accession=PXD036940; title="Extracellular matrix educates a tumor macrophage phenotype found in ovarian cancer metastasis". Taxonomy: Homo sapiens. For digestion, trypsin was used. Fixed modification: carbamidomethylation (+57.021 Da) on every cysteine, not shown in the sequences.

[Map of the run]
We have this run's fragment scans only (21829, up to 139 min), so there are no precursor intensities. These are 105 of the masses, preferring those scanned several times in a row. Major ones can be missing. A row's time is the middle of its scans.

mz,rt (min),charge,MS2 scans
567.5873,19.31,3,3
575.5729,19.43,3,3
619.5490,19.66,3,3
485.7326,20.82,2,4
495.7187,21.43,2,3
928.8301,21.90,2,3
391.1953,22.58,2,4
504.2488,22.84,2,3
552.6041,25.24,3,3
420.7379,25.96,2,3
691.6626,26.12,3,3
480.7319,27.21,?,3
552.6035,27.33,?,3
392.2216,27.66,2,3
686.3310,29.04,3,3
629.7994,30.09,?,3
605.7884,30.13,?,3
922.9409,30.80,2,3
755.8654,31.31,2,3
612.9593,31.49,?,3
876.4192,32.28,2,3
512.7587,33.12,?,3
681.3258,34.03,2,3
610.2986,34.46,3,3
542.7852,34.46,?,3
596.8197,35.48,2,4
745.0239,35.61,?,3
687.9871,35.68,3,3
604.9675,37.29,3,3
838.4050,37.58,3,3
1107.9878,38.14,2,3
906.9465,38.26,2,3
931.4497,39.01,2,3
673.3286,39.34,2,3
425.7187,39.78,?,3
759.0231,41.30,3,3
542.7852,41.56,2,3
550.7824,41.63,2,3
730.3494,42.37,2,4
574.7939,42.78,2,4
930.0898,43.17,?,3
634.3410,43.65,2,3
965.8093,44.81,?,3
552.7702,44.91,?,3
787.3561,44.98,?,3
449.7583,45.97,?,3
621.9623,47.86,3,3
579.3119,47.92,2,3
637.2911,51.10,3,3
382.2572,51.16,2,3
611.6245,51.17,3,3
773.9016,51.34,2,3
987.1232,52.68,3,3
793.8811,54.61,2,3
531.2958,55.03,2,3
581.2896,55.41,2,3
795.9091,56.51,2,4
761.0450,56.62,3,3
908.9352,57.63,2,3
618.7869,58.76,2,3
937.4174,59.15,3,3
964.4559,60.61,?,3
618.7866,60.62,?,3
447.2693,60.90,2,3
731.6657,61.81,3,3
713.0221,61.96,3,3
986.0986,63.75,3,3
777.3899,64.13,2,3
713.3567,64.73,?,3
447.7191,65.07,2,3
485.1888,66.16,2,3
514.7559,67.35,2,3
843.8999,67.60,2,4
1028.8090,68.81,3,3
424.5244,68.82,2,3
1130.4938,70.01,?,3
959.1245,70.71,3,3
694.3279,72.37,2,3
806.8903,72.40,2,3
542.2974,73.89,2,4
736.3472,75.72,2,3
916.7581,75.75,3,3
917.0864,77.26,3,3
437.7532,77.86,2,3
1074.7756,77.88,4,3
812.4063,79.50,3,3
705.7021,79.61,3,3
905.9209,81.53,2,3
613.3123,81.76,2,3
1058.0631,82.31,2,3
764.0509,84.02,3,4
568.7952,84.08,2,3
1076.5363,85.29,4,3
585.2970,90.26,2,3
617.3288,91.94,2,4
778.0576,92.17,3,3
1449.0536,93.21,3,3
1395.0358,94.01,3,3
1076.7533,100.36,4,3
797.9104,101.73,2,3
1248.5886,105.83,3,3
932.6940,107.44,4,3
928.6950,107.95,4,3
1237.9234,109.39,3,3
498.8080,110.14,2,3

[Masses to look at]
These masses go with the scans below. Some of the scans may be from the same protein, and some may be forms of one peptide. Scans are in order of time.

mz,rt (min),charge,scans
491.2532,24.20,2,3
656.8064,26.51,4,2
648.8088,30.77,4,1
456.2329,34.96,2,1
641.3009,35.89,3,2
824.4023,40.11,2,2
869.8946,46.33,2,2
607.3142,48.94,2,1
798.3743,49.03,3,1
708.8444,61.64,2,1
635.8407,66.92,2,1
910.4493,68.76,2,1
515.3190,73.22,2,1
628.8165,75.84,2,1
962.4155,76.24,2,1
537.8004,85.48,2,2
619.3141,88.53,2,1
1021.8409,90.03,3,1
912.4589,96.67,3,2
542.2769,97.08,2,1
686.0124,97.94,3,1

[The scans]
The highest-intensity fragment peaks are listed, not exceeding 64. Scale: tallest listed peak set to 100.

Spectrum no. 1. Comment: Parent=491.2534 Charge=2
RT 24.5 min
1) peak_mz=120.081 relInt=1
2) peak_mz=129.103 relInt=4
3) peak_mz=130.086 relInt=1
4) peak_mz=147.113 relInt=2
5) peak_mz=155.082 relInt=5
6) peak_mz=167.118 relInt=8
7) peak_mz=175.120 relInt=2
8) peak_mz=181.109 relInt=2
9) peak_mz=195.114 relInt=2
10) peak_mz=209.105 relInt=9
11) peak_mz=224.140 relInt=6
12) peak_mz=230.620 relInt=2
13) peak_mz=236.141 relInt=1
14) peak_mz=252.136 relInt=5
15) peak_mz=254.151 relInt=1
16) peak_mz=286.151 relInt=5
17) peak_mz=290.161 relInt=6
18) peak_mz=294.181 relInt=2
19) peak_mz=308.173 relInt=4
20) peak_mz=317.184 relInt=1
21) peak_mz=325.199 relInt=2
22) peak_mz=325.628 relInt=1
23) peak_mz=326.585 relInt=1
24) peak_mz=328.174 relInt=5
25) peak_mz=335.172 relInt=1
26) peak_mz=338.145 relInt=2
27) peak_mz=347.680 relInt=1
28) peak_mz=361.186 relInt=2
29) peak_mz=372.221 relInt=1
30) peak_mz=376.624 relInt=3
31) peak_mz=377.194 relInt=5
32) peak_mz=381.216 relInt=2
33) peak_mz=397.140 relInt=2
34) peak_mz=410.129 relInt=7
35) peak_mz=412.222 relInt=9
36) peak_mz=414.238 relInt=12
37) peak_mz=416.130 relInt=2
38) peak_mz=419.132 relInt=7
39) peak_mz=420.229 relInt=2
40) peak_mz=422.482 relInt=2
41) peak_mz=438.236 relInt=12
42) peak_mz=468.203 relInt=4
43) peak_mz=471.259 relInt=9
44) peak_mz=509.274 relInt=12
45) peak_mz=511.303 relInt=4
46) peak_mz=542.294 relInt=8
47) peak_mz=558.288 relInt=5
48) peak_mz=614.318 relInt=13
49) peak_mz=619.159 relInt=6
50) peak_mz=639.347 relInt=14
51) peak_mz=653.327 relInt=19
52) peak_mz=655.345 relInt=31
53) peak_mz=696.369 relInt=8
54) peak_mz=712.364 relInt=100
Peaks accounted for: 147.113 (y1) | 317.184 (y3) | 414.238 (y4) | 471.259 (y5) | 558.288 (y6) | 655.345 (y7) | 328.174 (y7^2) | 712.364 (y8) | 129.103 (y1-H2O) | 130.086 (y1-NH3) | 347.680 (y8-H2O^2) | 252.136 (b3-H2O) | 155.082 (int(GP)) | 254.151 (int(VGP))
Rank 1: GP[Oxidation]VGPSGPP[Oxidation]GK - toss-up
Protein: Collagen alpha-1(III) chain (COL3A1, P02461), if the peptide is right

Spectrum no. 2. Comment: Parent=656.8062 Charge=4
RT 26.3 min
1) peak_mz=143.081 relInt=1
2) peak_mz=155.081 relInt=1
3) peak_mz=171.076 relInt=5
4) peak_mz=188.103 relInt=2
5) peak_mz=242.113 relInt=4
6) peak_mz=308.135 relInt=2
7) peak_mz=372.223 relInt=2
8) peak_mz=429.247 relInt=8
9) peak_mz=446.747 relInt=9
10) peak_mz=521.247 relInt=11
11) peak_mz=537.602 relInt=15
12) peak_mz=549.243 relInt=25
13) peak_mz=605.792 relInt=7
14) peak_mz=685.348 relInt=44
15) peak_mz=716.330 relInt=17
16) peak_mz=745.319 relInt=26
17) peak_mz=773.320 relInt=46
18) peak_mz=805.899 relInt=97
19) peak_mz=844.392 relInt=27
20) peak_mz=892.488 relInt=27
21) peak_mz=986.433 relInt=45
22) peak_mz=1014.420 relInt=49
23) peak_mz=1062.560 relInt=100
Peaks accounted for: 372.223 (y4) | 429.247 (y5) | 892.488 (y10) | 446.747 (y10^2) | 1062.560 (y12) | 685.348 (y15^2) | 805.899 (y18^2) | 537.602 (y18^3) | 773.320 (b8) | 1014.420 (b11) | 745.319 (a8) | 986.433 (a11) | 143.081 (int(P[Oxidation]G-CO)) | 155.081 (int(GP)) | 171.076 (int(P[Oxidation]G)) | 242.113 (int(P[Oxidation]GA)) | 308.135 (int(P[Oxidation]GH)) | 549.243 (int(P[Oxidation]GAP[Oxidation]GH))
Rank 1: GDRGENGSP[Oxidation]GAP[Oxidation]GAP[Oxidation]GHP[Oxidation]GPP[Oxidation]GPVGPAGK - long shot
Protein: Collagen alpha-1(III) chain (COL3A1, P02461), if the peptide is right

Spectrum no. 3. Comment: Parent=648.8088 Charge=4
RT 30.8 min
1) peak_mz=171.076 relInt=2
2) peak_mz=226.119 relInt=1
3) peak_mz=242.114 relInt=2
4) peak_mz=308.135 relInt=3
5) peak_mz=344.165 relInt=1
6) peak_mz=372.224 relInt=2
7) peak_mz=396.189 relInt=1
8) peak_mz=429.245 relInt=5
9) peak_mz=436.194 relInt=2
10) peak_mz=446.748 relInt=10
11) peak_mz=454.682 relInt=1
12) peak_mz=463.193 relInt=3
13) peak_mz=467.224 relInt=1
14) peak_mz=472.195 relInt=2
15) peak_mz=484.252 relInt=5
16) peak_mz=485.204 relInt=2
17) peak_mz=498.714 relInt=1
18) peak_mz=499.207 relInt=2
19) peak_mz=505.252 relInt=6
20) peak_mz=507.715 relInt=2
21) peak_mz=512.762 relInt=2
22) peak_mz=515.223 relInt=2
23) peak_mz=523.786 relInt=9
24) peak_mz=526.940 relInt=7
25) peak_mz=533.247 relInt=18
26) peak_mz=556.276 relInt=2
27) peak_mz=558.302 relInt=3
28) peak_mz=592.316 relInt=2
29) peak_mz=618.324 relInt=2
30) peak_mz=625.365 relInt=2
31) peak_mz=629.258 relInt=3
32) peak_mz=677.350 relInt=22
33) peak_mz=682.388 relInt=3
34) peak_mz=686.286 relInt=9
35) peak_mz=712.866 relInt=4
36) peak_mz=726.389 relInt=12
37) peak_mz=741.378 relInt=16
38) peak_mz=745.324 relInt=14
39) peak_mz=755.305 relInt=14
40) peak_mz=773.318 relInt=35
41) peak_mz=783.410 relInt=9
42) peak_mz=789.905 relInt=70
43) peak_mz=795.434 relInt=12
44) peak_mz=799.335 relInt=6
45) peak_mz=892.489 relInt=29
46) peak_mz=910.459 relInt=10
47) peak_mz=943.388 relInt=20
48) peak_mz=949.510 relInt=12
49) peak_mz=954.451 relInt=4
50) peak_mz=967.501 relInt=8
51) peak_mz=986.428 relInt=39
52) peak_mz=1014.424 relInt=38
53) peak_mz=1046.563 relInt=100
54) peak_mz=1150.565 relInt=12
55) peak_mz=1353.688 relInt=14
Peaks accounted for: 372.224 (y4) | 429.245 (y5) | 625.365 (y7) | 682.388 (y8) | 795.434 (y9) | 892.489 (y10) | 446.748 (y10^2) | 949.510 (y11) | 1046.563 (y12) | 523.786 (y12^2) | 592.316 (y13^2) | 1353.688 (y15) | 677.350 (y15^2) | 712.866 (y16^2) | 741.378 (y17^2) | 789.905 (y18^2) | 526.940 (y18^3) | 910.459 (y21^2) | 515.223 (b5) | 629.258 (b6) | 686.286 (b7) | 773.318 (b8) | 943.388 (b10) | 472.195 (b10^2) | 1014.424 (b11) | 507.715 (b11^2) | 755.305 (b8-H2O) | 463.193 (b10-H2O^2) | 498.714 (b11-H2O^2) | 499.207 (b11-NH3^2) | 745.324 (a8) | 986.428 (a11) | 171.076 (int(P[Oxidation]G)) | 226.119 (int(GAP)) | 242.114 (int(P[Oxidation]GA)) | 308.135 (int(P[Oxidation]GH)) | 396.189 (int(P[Oxidation]GAPG)) | 467.224 (int(P[Oxidation]GAPGA)) | 533.247 (int(PGAP[Oxidation]GH))
Rank 1: GDRGENGSP[Oxidation]GAPGAP[Oxidation]GHPGPP[Oxidation]GPVGPAGK - likely
Protein: Collagen alpha-1(III) chain (COL3A1, P02461), if the peptide is right

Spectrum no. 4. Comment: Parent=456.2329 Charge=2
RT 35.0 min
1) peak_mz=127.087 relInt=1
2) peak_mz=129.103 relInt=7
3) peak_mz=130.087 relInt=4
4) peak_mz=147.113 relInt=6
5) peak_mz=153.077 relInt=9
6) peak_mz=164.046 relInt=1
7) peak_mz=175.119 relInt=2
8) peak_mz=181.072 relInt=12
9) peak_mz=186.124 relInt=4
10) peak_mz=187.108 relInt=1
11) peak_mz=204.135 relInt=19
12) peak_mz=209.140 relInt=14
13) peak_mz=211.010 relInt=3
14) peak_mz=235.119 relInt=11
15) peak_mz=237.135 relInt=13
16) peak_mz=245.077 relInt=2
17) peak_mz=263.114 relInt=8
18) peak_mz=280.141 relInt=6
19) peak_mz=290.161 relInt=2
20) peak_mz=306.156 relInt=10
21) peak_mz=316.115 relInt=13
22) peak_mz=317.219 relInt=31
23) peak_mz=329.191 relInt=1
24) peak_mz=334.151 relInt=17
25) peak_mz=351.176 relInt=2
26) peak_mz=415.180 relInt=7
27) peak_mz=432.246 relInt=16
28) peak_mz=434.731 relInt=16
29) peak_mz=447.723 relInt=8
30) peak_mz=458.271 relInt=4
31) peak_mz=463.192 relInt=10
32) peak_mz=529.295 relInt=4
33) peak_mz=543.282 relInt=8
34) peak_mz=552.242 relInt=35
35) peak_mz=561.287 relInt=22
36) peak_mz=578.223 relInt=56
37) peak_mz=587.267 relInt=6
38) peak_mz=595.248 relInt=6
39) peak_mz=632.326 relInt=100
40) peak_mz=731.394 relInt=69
Peaks accounted for: 147.113 (y1) | 204.135 (y2) | 317.219 (y3) | 432.246 (y4) | 561.287 (y5) | 632.326 (y6) | 731.394 (y7) | 181.072 (b1) | 280.141 (b2) | 351.176 (b3) | 595.248 (b5) | 129.103 (y1-H2O) | 130.087 (y1-NH3) | 186.124 (y2-H2O) | 187.108 (y2-NH3) | 543.282 (y5-H2O) | 153.077 (a1) | 447.723 (parent-NH3^2) | 245.077 (int(ED)) | 316.115 (int(AED)) | 415.180 (int(VAED))
Rank 1: [Carbamyl]-HVAEDLGK - very likely
Protein: Trifunctional enzyme subunit alpha, mitochondrial (HADHA, P40939)

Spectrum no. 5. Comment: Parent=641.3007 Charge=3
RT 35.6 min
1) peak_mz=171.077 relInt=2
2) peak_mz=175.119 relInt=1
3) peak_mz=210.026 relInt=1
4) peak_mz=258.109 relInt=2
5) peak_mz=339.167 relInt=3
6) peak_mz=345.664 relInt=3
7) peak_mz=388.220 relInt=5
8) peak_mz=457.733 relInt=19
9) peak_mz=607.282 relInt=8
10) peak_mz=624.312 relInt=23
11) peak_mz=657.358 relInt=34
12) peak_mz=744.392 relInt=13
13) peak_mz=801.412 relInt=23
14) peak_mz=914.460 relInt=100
Peaks accounted for: 388.220 (y4) | 657.358 (y7) | 744.392 (y8) | 801.412 (y9) | 914.460 (y10) | 457.733 (y10^2) | 171.077 (int(P[Oxidation]G)) | 258.109 (int(P[Oxidation]GS)) | 339.167 (int(P[Oxidation]GPA))
Rank 1: DGPP[Oxidation]GPAGNTGAP[Oxidation]GSP[Oxidation]GVSGPK - long shot
Protein: Collagen alpha-1(III) chain (COL3A1, P02461), if the peptide is right

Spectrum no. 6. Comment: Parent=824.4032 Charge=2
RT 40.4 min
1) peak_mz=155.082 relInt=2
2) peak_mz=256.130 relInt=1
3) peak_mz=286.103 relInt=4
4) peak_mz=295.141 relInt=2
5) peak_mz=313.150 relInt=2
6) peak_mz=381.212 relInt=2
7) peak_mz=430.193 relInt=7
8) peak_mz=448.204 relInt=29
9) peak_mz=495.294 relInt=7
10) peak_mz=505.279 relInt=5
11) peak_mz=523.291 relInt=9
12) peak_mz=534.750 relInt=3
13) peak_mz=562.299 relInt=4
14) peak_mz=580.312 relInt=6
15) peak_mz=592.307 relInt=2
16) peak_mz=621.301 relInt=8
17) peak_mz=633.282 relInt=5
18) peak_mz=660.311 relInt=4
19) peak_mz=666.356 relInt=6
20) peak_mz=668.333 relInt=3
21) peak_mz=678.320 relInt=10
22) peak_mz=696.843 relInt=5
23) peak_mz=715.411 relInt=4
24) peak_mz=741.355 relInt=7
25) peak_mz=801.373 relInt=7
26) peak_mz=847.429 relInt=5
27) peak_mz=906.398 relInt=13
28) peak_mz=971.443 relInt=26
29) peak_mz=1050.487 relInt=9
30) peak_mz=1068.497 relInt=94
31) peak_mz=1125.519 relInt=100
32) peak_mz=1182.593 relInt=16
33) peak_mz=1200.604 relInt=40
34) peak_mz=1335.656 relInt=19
Peaks accounted for: nothing assigned
Rank 1: unknown

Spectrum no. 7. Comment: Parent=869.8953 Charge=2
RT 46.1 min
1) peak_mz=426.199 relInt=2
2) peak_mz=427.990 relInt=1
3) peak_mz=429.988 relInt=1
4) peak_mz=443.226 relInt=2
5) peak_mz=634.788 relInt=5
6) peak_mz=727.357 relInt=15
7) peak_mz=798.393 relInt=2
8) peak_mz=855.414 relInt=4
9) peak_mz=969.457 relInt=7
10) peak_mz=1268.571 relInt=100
Peaks accounted for: 727.357 (y7) | 798.393 (y8) | 855.414 (y9) | 969.457 (y10) | 1268.571 (y13) | 634.788 (y13^2)
Rank 1: GENGLP[Oxidation]GENGAP[Oxidation]GPMGPR - long shot
Protein: Collagen alpha-1(III) chain (COL3A1, P02461), if the peptide is right

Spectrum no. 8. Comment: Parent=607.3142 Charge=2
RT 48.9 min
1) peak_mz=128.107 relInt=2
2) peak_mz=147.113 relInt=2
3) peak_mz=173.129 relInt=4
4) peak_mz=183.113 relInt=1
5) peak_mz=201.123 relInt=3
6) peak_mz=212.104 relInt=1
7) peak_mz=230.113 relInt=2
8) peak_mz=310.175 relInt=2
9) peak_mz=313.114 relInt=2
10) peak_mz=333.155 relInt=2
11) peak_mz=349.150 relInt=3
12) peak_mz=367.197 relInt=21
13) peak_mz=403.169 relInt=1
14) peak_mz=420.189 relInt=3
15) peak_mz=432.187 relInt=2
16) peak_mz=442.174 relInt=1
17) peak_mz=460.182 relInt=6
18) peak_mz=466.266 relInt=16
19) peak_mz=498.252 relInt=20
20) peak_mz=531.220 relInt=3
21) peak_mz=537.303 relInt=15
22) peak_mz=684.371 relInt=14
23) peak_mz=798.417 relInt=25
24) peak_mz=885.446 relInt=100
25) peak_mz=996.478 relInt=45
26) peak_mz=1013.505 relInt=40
Peaks accounted for: 147.113 (y1) | 310.175 (y2) | 367.197 (y3) | 466.266 (y4) | 537.303 (y5) | 684.371 (y6) | 798.417 (y7) | 885.446 (y8) | 1013.505 (y9) | 201.123 (b2) | 996.478 (y9-NH3) | 498.252 (y9-H2O^2) | 183.113 (b2-H2O) | 173.129 (a2) | 212.104 (int(TQ-H2O)) | 230.113 (int(TQ)) | 333.155 (int(NFA)) | 349.150 (int(SNF)) | 420.189 (int(SNFA))
Rank 1: VTQSNFAVGYK - near certain
Protein: Non-selective voltage-gated ion channel VDAC1 (VDAC1, P21796)

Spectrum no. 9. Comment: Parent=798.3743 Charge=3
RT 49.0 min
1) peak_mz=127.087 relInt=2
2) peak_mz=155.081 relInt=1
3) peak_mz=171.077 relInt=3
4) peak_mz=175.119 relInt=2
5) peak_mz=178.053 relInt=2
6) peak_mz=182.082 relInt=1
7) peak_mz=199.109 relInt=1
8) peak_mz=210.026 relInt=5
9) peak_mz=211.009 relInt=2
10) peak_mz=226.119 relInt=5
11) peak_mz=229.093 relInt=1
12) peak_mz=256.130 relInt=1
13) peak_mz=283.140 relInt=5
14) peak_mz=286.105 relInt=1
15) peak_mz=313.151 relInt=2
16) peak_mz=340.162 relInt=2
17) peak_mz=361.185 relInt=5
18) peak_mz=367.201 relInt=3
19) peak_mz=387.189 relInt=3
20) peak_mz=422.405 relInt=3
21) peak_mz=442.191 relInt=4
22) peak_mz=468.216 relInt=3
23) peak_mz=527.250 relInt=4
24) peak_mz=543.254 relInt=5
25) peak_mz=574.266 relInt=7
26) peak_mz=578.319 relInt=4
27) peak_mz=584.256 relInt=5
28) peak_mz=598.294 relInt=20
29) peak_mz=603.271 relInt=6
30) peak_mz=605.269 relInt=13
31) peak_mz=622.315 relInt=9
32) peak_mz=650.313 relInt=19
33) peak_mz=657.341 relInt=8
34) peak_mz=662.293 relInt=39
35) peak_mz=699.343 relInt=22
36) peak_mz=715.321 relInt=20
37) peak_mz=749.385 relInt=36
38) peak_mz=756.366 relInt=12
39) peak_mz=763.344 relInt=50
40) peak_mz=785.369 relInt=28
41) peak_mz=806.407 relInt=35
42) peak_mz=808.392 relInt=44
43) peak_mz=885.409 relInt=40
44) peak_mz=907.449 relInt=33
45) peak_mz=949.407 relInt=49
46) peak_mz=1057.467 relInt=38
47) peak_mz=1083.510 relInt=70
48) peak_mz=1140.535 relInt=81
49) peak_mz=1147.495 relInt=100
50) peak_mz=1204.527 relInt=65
Peaks accounted for: 175.119 (y1) | 361.185 (y3) | 605.269 (y5) | 662.293 (y6) | 763.344 (y7) | 949.407 (y9) | 1147.495 (y11) | 574.266 (y11^2) | 1204.527 (y12) | 715.321 (y14^2) | 442.191 (b5) | 808.392 (b9) | 907.449 (b10) | 598.294 (y6-CH4SO) | 699.343 (y7-CH4SO) | 885.409 (y9-CH4SO) | 1083.510 (y11-CH4SO) | 1140.535 (y12-CH4SO) | 127.087 (int(GP-CO)) | 155.081 (int(GP)) | 171.077 (int(GP[Oxidation])) | 199.109 (int(PT)) | 226.119 (int(PQ)) | 256.130 (int(GPT)) | 283.140 (int(GPQ)) | 313.151 (int(GPTG)) | 340.162 (int(GPQG)) | 367.201 (int(PP[Oxidation]GV))
Rank 1: TGP[Oxidation]P[Oxidation]GPP[Oxidation]GVVGPQGPTGETGPM[Oxidation]GER - long shot; or TGP[Oxidation]P[Oxidation]GPP[Oxidation]GVVGPQGPTGETGP[Oxidation]MGER - long shot; or TGPP[Oxidation]GP[Oxidation]P[Oxidation]GVVGPQGPTGETGPM[Oxidation]GER - long shot; or TGPP[Oxidation]GP[Oxidation]P[Oxidation]GVVGPQGPTGETGP[Oxidation]MGER - long shot
Protein: Collagen alpha-1(V) chain (COL5A1, P20908), if the peptide is right

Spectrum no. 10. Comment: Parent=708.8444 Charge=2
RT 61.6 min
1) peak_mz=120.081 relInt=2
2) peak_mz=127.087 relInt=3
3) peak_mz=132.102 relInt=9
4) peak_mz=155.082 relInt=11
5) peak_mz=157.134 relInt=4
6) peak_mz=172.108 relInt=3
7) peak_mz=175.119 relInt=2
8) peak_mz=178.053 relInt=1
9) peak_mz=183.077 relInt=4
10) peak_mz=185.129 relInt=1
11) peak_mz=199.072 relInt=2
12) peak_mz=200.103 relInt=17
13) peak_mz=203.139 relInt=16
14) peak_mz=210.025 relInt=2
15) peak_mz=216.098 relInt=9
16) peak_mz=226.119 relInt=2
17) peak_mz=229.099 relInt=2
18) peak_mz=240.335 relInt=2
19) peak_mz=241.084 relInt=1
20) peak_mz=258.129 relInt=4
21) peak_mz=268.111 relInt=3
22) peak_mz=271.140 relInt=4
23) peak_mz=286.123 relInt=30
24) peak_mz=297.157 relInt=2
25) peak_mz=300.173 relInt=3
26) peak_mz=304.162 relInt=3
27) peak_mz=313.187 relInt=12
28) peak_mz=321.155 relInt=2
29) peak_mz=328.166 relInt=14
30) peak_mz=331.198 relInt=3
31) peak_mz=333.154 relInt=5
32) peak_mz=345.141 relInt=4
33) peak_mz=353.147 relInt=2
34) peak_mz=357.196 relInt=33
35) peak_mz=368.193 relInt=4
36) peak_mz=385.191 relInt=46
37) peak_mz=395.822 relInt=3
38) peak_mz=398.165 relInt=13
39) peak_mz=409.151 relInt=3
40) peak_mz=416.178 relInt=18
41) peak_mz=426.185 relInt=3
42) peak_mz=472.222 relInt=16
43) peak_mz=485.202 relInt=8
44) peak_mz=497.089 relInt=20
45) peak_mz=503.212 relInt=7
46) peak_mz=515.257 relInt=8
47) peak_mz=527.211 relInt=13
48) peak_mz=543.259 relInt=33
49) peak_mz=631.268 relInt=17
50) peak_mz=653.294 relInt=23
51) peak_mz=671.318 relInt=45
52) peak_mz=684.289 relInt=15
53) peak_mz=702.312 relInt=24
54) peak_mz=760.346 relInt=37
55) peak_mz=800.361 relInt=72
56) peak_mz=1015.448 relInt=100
Peaks accounted for: 132.102 (y1) | 203.139 (y2) | 331.198 (y3) | 155.082 (b2) | 286.123 (b3) | 385.191 (b4) | 472.222 (b5) | 543.259 (b6) | 671.318 (b7) | 800.361 (b8) | 1015.448 (b10) | 185.129 (y2-H2O) | 313.187 (y3-H2O) | 268.111 (b3-H2O) | 127.087 (a2) | 258.129 (a3) | 357.196 (a4) | 172.108 (int(AQ-CO)) | 200.103 (int(AQ)) | 216.098 (int(SQ)) | 229.099 (int(PM)) | 271.140 (int(AQA)) | 328.166 (int(PMV)) | 345.141 (int(QES)) | 416.178 (int(SAQE))
Rank 1: GPMVSAQESQAQAI - near certain
Protein: Collagen alpha-1(V) chain (COL5A1, P20908)

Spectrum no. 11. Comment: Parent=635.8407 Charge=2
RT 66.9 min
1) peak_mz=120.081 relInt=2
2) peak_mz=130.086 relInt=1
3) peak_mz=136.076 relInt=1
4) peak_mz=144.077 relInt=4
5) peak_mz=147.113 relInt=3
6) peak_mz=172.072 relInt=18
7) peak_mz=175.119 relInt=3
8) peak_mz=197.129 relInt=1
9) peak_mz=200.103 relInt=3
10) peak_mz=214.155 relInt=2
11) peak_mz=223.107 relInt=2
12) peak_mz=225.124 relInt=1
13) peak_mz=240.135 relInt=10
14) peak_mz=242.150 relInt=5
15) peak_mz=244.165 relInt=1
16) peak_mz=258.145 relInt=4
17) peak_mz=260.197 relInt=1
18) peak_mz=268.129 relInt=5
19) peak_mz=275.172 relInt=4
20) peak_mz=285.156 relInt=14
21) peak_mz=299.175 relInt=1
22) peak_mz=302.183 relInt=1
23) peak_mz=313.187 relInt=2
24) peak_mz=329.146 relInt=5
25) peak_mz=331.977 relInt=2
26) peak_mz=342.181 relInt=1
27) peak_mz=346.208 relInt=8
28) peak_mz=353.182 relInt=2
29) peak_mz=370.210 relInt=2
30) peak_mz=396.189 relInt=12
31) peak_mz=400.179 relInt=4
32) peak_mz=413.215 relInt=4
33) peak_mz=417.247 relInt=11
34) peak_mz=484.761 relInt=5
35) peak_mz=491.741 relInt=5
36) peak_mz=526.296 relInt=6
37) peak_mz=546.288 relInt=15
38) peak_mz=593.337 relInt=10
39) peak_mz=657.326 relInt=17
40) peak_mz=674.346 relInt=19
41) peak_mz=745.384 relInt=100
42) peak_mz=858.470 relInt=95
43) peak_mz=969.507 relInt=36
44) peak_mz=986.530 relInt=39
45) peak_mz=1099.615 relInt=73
Peaks accounted for: 147.113 (y1) | 275.172 (y2) | 346.208 (y3) | 417.247 (y4) | 546.288 (y5) | 674.346 (y6) | 745.384 (y7) | 858.470 (y8) | 986.530 (y9) | 1099.615 (y10) | 172.072 (b1) | 285.156 (b2) | 413.215 (b3) | 526.296 (b4) | 130.086 (y1-NH3) | 258.145 (y2-NH3) | 657.326 (y6-NH3) | 969.507 (y9-NH3) | 484.761 (y9-H2O^2) | 268.129 (b2-NH3) | 396.189 (b3-NH3) | 144.077 (a1) | 200.103 (int(AQ)) | 214.155 (int(LQ-CO)) | 242.150 (int(LQ)) | 313.187 (int(QLA)) | 329.146 (int(AQE))
Rank 1: [Carbamyl]-QLQLAQEAAQK - likely
Protein: Plectin (PLEC, Q15149), if the peptide is right

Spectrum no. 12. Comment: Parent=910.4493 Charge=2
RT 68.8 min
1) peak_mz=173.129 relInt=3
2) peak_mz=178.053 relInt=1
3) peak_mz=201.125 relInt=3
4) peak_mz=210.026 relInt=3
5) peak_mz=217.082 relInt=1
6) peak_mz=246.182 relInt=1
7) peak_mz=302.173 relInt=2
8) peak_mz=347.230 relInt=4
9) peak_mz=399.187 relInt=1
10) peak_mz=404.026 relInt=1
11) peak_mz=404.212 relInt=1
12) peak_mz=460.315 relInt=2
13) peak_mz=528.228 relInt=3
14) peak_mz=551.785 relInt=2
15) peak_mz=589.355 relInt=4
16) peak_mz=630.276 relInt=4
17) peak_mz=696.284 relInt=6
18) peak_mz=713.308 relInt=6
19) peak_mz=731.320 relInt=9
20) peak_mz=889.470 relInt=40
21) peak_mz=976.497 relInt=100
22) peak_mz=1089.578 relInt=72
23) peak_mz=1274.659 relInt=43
Peaks accounted for: 246.182 (y2) | 347.230 (y3) | 460.315 (y4) | 589.355 (y5) | 889.470 (y8) | 976.497 (y9) | 1089.578 (y10) | 1274.659 (y12) | 201.125 (b2) | 302.173 (b3) | 731.320 (b7) | 399.187 (b4-H2O) | 528.228 (b5-H2O) | 713.308 (b7-H2O) | 173.129 (a2) | 217.082 (int(TD))
Rank 1: SLTDENALSGNEELTVK - near certain
Protein: Endoplasmin (HSP90B1, P14625)

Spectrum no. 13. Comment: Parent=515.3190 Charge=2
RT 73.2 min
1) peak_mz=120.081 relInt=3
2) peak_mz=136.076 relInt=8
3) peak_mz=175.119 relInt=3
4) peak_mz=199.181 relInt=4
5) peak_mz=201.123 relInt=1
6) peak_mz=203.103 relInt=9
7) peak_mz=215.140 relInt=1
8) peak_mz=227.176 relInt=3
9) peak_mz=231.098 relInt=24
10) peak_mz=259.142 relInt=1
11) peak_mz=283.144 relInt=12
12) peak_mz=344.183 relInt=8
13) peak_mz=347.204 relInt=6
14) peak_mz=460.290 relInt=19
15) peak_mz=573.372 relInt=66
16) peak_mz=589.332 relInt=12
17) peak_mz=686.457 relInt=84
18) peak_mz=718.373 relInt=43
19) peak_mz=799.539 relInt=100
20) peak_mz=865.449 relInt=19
Peaks accounted for: 175.119 (y1) | 347.204 (y3) | 460.290 (y4) | 573.372 (y5) | 686.457 (y6) | 799.539 (y7) | 231.098 (b2) | 344.183 (b3) | 259.142 (y2-NH3) | 203.103 (a2) | 199.181 (int(II-CO)) | 227.176 (int(II))
Rank 1: TEIIILATR - near certain
Protein: Small ribosomal subunit protein uS3 (RPS3, P23396)

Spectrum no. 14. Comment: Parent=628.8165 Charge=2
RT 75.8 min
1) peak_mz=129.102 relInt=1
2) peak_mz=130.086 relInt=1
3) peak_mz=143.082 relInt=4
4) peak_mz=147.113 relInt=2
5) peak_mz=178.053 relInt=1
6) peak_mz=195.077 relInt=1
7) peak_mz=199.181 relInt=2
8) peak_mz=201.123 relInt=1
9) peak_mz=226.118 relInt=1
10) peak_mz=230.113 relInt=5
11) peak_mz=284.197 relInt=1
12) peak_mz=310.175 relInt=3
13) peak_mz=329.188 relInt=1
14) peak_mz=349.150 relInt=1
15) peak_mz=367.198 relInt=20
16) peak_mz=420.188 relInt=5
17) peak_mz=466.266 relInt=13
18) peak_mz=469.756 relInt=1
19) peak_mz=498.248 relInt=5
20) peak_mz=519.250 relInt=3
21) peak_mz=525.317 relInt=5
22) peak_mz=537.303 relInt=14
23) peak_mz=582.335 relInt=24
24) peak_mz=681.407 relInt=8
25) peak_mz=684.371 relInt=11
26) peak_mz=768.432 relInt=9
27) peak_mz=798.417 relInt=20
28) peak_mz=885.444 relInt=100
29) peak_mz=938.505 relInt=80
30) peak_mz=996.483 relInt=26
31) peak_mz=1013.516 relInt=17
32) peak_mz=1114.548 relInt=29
Relative to scan 8, this peptide measures about 43.00 Da heavier. Shared peaks include scan 8's y1, y2, y3, y4, y5, y6, y7 and y8.
Peaks accounted for: 147.113 (y1) | 310.175 (y2) | 367.198 (y3) | 466.266 (y4) | 537.303 (y5) | 684.371 (y6) | 798.417 (y7) | 885.444 (y8) | 1114.548 (y10) | 143.082 (b1) | 129.102 (y1-H2O) | 130.086 (y1-NH3) | 996.483 (y9-NH3) | 498.248 (y9-H2O^2) | 226.118 (b2-H2O) | 230.113 (int(TQ)) | 349.150 (int(SNF)) | 420.188 (int(SNFA))
Rank 1: [Carbamyl]-VTQSNFAVGYK - very likely
Protein: Non-selective voltage-gated ion channel VDAC1 (VDAC1, P21796)

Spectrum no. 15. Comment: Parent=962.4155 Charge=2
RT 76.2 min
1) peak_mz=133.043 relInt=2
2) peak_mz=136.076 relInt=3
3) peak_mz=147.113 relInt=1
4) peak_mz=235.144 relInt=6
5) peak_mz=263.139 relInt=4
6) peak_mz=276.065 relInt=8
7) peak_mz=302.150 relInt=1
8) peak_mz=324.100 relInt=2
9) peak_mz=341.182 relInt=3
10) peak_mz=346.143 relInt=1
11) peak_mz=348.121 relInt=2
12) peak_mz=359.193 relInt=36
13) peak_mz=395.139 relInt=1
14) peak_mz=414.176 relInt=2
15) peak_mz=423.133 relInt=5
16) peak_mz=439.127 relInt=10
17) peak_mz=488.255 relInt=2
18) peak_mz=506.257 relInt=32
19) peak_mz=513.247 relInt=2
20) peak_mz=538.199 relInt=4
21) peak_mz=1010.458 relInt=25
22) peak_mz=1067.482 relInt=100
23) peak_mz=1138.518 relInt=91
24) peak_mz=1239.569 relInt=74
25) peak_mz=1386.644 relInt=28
Peaks accounted for: 147.113 (y1) | 359.193 (y3) | 506.257 (y4) | 1010.458 (y9) | 1067.482 (y10) | 1138.518 (y11) | 1239.569 (y12) | 1386.644 (y13) | 263.139 (b2) | 538.199 (b4) | 341.182 (y3-H2O) | 488.255 (y4-H2O) | 235.144 (a2) | 276.065 (int(CN[Deamidated])) | 324.100 (int(YC)) | 423.133 (int(CN[Deamidated]F)) | 439.127 (int(YCN[Deamidated])) | 133.043 (immonium C(cam)) | 136.076 (immonium Y)
Rank 1: VYCN[Deamidated]FTAGGSTCVFPDK - very likely
Protein: Collagen alpha-1(V) chain (COL5A1, P20908)

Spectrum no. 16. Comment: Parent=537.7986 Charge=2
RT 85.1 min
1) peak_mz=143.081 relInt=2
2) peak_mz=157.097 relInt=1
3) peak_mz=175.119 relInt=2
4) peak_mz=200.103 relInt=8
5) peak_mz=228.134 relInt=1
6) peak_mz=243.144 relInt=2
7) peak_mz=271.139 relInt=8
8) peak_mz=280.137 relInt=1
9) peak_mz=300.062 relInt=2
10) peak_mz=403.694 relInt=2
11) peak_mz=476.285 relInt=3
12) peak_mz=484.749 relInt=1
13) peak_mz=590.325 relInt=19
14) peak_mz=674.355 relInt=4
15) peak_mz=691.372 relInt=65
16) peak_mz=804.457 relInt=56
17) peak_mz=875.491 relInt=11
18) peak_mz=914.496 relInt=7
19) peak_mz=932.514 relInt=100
Peaks accounted for: 175.119 (y1) | 476.285 (y4) | 590.325 (y5) | 691.372 (y6) | 804.457 (y7) | 875.491 (y8) | 932.514 (y9) | 143.081 (b1) | 200.103 (b2) | 271.139 (b3) | 914.496 (y9-H2O) | 243.144 (a3)
Rank 1: [Carbamyl]-VGALTNTLSR - likely
Protein: Perilipin-1 (PLIN1, O60240), if the peptide is right

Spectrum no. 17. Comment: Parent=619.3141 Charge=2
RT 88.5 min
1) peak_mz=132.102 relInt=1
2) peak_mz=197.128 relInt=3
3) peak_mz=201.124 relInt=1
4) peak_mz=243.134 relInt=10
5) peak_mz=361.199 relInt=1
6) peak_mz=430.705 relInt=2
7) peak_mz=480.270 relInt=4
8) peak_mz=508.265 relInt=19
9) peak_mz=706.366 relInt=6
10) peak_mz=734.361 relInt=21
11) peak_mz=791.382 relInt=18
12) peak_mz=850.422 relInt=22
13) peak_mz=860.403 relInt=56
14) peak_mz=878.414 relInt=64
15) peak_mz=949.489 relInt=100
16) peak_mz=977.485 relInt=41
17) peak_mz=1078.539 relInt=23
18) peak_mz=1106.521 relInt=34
Peaks accounted for: 132.102 (y1) | 361.199 (b3) | 508.265 (b4) | 734.361 (b6) | 791.382 (b7) | 878.414 (b8) | 977.485 (b9) | 1106.521 (b10) | 243.134 (y2-H2O) | 860.403 (b8-H2O) | 430.705 (b8-H2O^2) | 480.270 (a4) | 706.366 (a6) | 850.422 (a8) | 949.489 (a9)
Rank 1: RFGFPEGSVEL - near certain
Protein: Small ribosomal subunit protein uS3 (RPS3, P23396)

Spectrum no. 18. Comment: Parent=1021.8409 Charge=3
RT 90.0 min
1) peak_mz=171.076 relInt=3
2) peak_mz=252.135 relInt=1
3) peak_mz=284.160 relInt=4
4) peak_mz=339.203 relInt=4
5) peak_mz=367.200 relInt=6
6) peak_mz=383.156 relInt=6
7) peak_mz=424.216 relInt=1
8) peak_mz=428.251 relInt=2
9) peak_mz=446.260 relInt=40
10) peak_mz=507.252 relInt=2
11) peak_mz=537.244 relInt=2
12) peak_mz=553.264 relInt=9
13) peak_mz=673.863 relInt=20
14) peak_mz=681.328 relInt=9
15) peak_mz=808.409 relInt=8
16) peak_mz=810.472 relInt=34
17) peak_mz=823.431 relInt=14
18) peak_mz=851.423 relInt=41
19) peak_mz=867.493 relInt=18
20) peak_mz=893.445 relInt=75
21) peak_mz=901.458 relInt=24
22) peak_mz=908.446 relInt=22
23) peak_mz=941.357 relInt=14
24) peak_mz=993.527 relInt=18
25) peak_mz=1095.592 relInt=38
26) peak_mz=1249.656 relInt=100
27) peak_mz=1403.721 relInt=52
Peaks accounted for: 810.472 (y8) | 867.493 (y9) | 1095.592 (y11) | 1249.656 (y13) | 673.863 (y14^2) | 1403.721 (y15) | 808.409 (y17^2) | 893.445 (y19^2) | 284.160 (b3) | 851.423 (b9) | 908.446 (b10) | 823.431 (a9) | 171.076 (int(P[Oxidation]G)) | 252.135 (int(GPP)) | 367.200 (int(P[Oxidation]GPV)) | 383.156 (int(P[Oxidation]GPD)) | 424.216 (int(P[Oxidation]GPVG)) | 553.264 (int(P[Oxidation]GPVGE))
Rank 1: GIP[Oxidation]GPVGEQGLP[Oxidation]GSP[Oxidation]GPDGPPGPMGPP[Oxidation]GLP[Oxidation]GLK - long shot
Protein: Collagen alpha-1(V) chain (COL5A1, P20908), if the peptide is right

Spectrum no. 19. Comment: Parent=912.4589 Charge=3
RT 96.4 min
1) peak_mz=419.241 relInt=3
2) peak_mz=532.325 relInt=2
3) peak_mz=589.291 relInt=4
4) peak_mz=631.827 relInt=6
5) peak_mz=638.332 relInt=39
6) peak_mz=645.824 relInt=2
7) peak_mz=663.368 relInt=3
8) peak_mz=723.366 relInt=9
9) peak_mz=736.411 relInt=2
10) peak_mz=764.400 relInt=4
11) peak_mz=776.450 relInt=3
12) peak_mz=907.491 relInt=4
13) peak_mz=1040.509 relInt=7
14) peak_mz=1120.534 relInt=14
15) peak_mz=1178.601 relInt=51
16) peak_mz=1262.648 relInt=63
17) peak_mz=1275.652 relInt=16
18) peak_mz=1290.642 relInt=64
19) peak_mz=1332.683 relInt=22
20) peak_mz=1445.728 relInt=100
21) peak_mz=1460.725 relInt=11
Peaks accounted for: 419.241 (y3) | 532.325 (y4) | 663.368 (y5) | 776.450 (y6) | 907.491 (y7) | 1178.601 (y10) | 1275.652 (y11) | 638.332 (y11^2) | 1332.683 (y12) | 1445.728 (y13) | 723.366 (y13^2) | 764.400 (b8) | 1120.534 (b12) | 589.291 (b13^2) | 1290.642 (b14) | 645.824 (b14^2) | 1460.725 (b16) | 736.411 (a8) | 1262.648 (a14)
Rank 1: GPP[Oxidation]GRP[Oxidation]GLP[Oxidation]GADGLP[Oxidation]GPP[Oxidation]GTMLMLPFR - long shot
Protein: Collagen alpha-1(V) chain (COL5A1, P20908) (or a close relative), if the peptide is right

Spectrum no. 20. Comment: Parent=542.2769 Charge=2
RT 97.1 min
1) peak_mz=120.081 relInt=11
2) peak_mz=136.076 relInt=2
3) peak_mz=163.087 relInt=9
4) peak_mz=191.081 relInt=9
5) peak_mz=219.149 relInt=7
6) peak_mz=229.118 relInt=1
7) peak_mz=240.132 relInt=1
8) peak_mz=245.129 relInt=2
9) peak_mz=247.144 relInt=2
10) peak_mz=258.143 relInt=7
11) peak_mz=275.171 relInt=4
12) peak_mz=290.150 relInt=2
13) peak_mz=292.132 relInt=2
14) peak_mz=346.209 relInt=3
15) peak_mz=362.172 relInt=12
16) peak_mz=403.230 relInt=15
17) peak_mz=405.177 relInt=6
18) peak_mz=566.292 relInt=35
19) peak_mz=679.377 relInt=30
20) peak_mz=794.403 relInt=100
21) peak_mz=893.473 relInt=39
Peaks accounted for: 275.171 (y2) | 346.209 (y3) | 403.230 (y4) | 566.292 (y5) | 679.377 (y6) | 794.403 (y7) | 893.473 (y8) | 191.081 (b1) | 290.150 (b2) | 405.177 (b3) | 258.143 (y2-NH3) | 163.087 (a1) | 229.118 (int(DL)) | 292.132 (int(YGA)) | 120.081 (immonium F) | 136.076 (immonium Y)
Rank 1: [Carbamyl]-FVDLYGAQK - very likely
Protein: Trifunctional enzyme subunit alpha, mitochondrial (HADHA, P40939)

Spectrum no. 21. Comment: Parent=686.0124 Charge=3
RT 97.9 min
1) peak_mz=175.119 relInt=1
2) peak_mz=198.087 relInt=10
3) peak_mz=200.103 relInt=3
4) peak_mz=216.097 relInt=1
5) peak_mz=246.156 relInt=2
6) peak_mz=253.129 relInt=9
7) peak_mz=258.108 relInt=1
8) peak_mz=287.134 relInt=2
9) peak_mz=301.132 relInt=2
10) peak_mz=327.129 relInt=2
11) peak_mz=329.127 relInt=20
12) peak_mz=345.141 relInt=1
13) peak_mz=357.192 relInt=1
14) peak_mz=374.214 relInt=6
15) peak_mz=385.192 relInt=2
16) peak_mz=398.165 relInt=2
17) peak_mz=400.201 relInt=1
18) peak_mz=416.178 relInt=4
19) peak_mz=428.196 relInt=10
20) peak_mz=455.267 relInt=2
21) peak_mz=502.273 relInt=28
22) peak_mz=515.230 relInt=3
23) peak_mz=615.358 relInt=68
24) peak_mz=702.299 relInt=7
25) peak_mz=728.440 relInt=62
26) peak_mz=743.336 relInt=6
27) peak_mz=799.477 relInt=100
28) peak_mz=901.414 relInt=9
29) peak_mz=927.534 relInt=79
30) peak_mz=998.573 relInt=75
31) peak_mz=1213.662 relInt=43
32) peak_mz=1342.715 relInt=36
Peaks accounted for: 175.119 (y1) | 246.156 (y2) | 374.214 (y3) | 502.273 (y4) | 615.358 (y5) | 728.440 (y6) | 799.477 (y7) | 927.534 (y8) | 998.573 (y9) | 1213.662 (y11) | 1342.715 (y12) | 198.087 (b2) | 329.127 (b3) | 428.196 (b4) | 515.230 (b5) | 357.192 (y3-NH3) | 301.132 (a3) | 400.201 (a4) | 200.103 (int(AQ)) | 216.097 (int(SQ)) | 258.108 (int(QE)) | 287.134 (int(SAQ)) | 327.129 (int(QES-H2O)) | 345.141 (int(QES)) | 416.178 (int(SAQE))
Rank 1: [Carbamyl]-GPMVSAQESQAQAILQQAR - likely
Protein: Collagen alpha-1(V) chain (COL5A1, P20908), if the peptide is right

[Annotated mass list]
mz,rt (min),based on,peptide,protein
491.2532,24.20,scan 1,GP[Oxidation]VGPSGPP[Oxidation]GK (only a guess),"COL3A1, if the peptide is right"
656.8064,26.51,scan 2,GDRGENGSP[Oxidation]GAP[Oxidation]GAP[Oxidation]GHP[Oxidation]GPP[Oxidation]GPVGPAGK (only a guess),"COL3A1, if the peptide is right"
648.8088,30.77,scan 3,GDRGENGSP[Oxidation]GAPGAP[Oxidation]GHPGPP[Oxidation]GPVGPAGK (uncertain),"COL3A1, if the peptide is right"
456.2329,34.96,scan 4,[Carbamyl]-HVAEDLGK,HADHA
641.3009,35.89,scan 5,DGPP[Oxidation]GPAGNTGAP[Oxidation]GSP[Oxidation]GVSGPK (only a guess),"COL3A1, if the peptide is right"
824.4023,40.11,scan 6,no label,-
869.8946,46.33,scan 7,GENGLP[Oxidation]GENGAP[Oxidation]GPMGPR (only a guess),"COL3A1, if the peptide is right"
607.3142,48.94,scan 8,VTQSNFAVGYK,VDAC1
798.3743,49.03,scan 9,TGP[Oxidation]P[Oxidation]GPP[Oxidation]GVVGPQGPTGETGPM[Oxidation]GER (only a guess),"COL5A1, if the peptide is right"
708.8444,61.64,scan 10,GPMVSAQESQAQAI,COL5A1
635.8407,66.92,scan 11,[Carbamyl]-QLQLAQEAAQK (uncertain),"PLEC, if the peptide is right"
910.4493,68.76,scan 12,SLTDENALSGNEELTVK,HSP90B1
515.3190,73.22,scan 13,TEIIILATR,RPS3
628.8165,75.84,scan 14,[Carbamyl]-VTQSNFAVGYK,VDAC1
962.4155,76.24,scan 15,VYCN[Deamidated]FTAGGSTCVFPDK,COL5A1
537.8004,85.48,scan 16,[Carbamyl]-VGALTNTLSR (uncertain),"PLIN1, if the peptide is right"
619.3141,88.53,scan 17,RFGFPEGSVEL,RPS3
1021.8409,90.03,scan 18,GIP[Oxidation]GPVGEQGLP[Oxidation]GSP[Oxidation]GPDGPPGPMGPP[Oxidation]GLP[Oxidation]GLK (only a guess),"COL5A1, if the peptide is right"
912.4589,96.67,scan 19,GPP[Oxidation]GRP[Oxidation]GLP[Oxidation]GADGLP[Oxidation]GPP[Oxidation]GTMLMLPFR (only a guess),"COL5A1 (or a close relative), if the peptide is right"
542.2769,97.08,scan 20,[Carbamyl]-FVDLYGAQK,HADHA
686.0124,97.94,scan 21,[Carbamyl]-GPMVSAQESQAQAILQQAR (uncertain),"COL5A1, if the peptide is right"

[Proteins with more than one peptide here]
- Scans 4 and 20: 2 peptides of Trifunctional enzyme subunit alpha, mitochondrial (HADHA, P40939). These scans cover residues 598-605 and 720-728 of its 763 residues.
- Scans 10 and 15: 2 peptides of Collagen alpha-1(V) chain (COL5A1, P20908). These scans cover residues 536-549 and 1669-1685 of its 1838 residues. Scans 9, 18, 19 and 21 may belong here too.
- Scans 13 and 17: 2 peptides of Small ribosomal subunit protein uS3 (RPS3, P23396). These scans cover residues 46-54 and 76-86 of its 243 residues.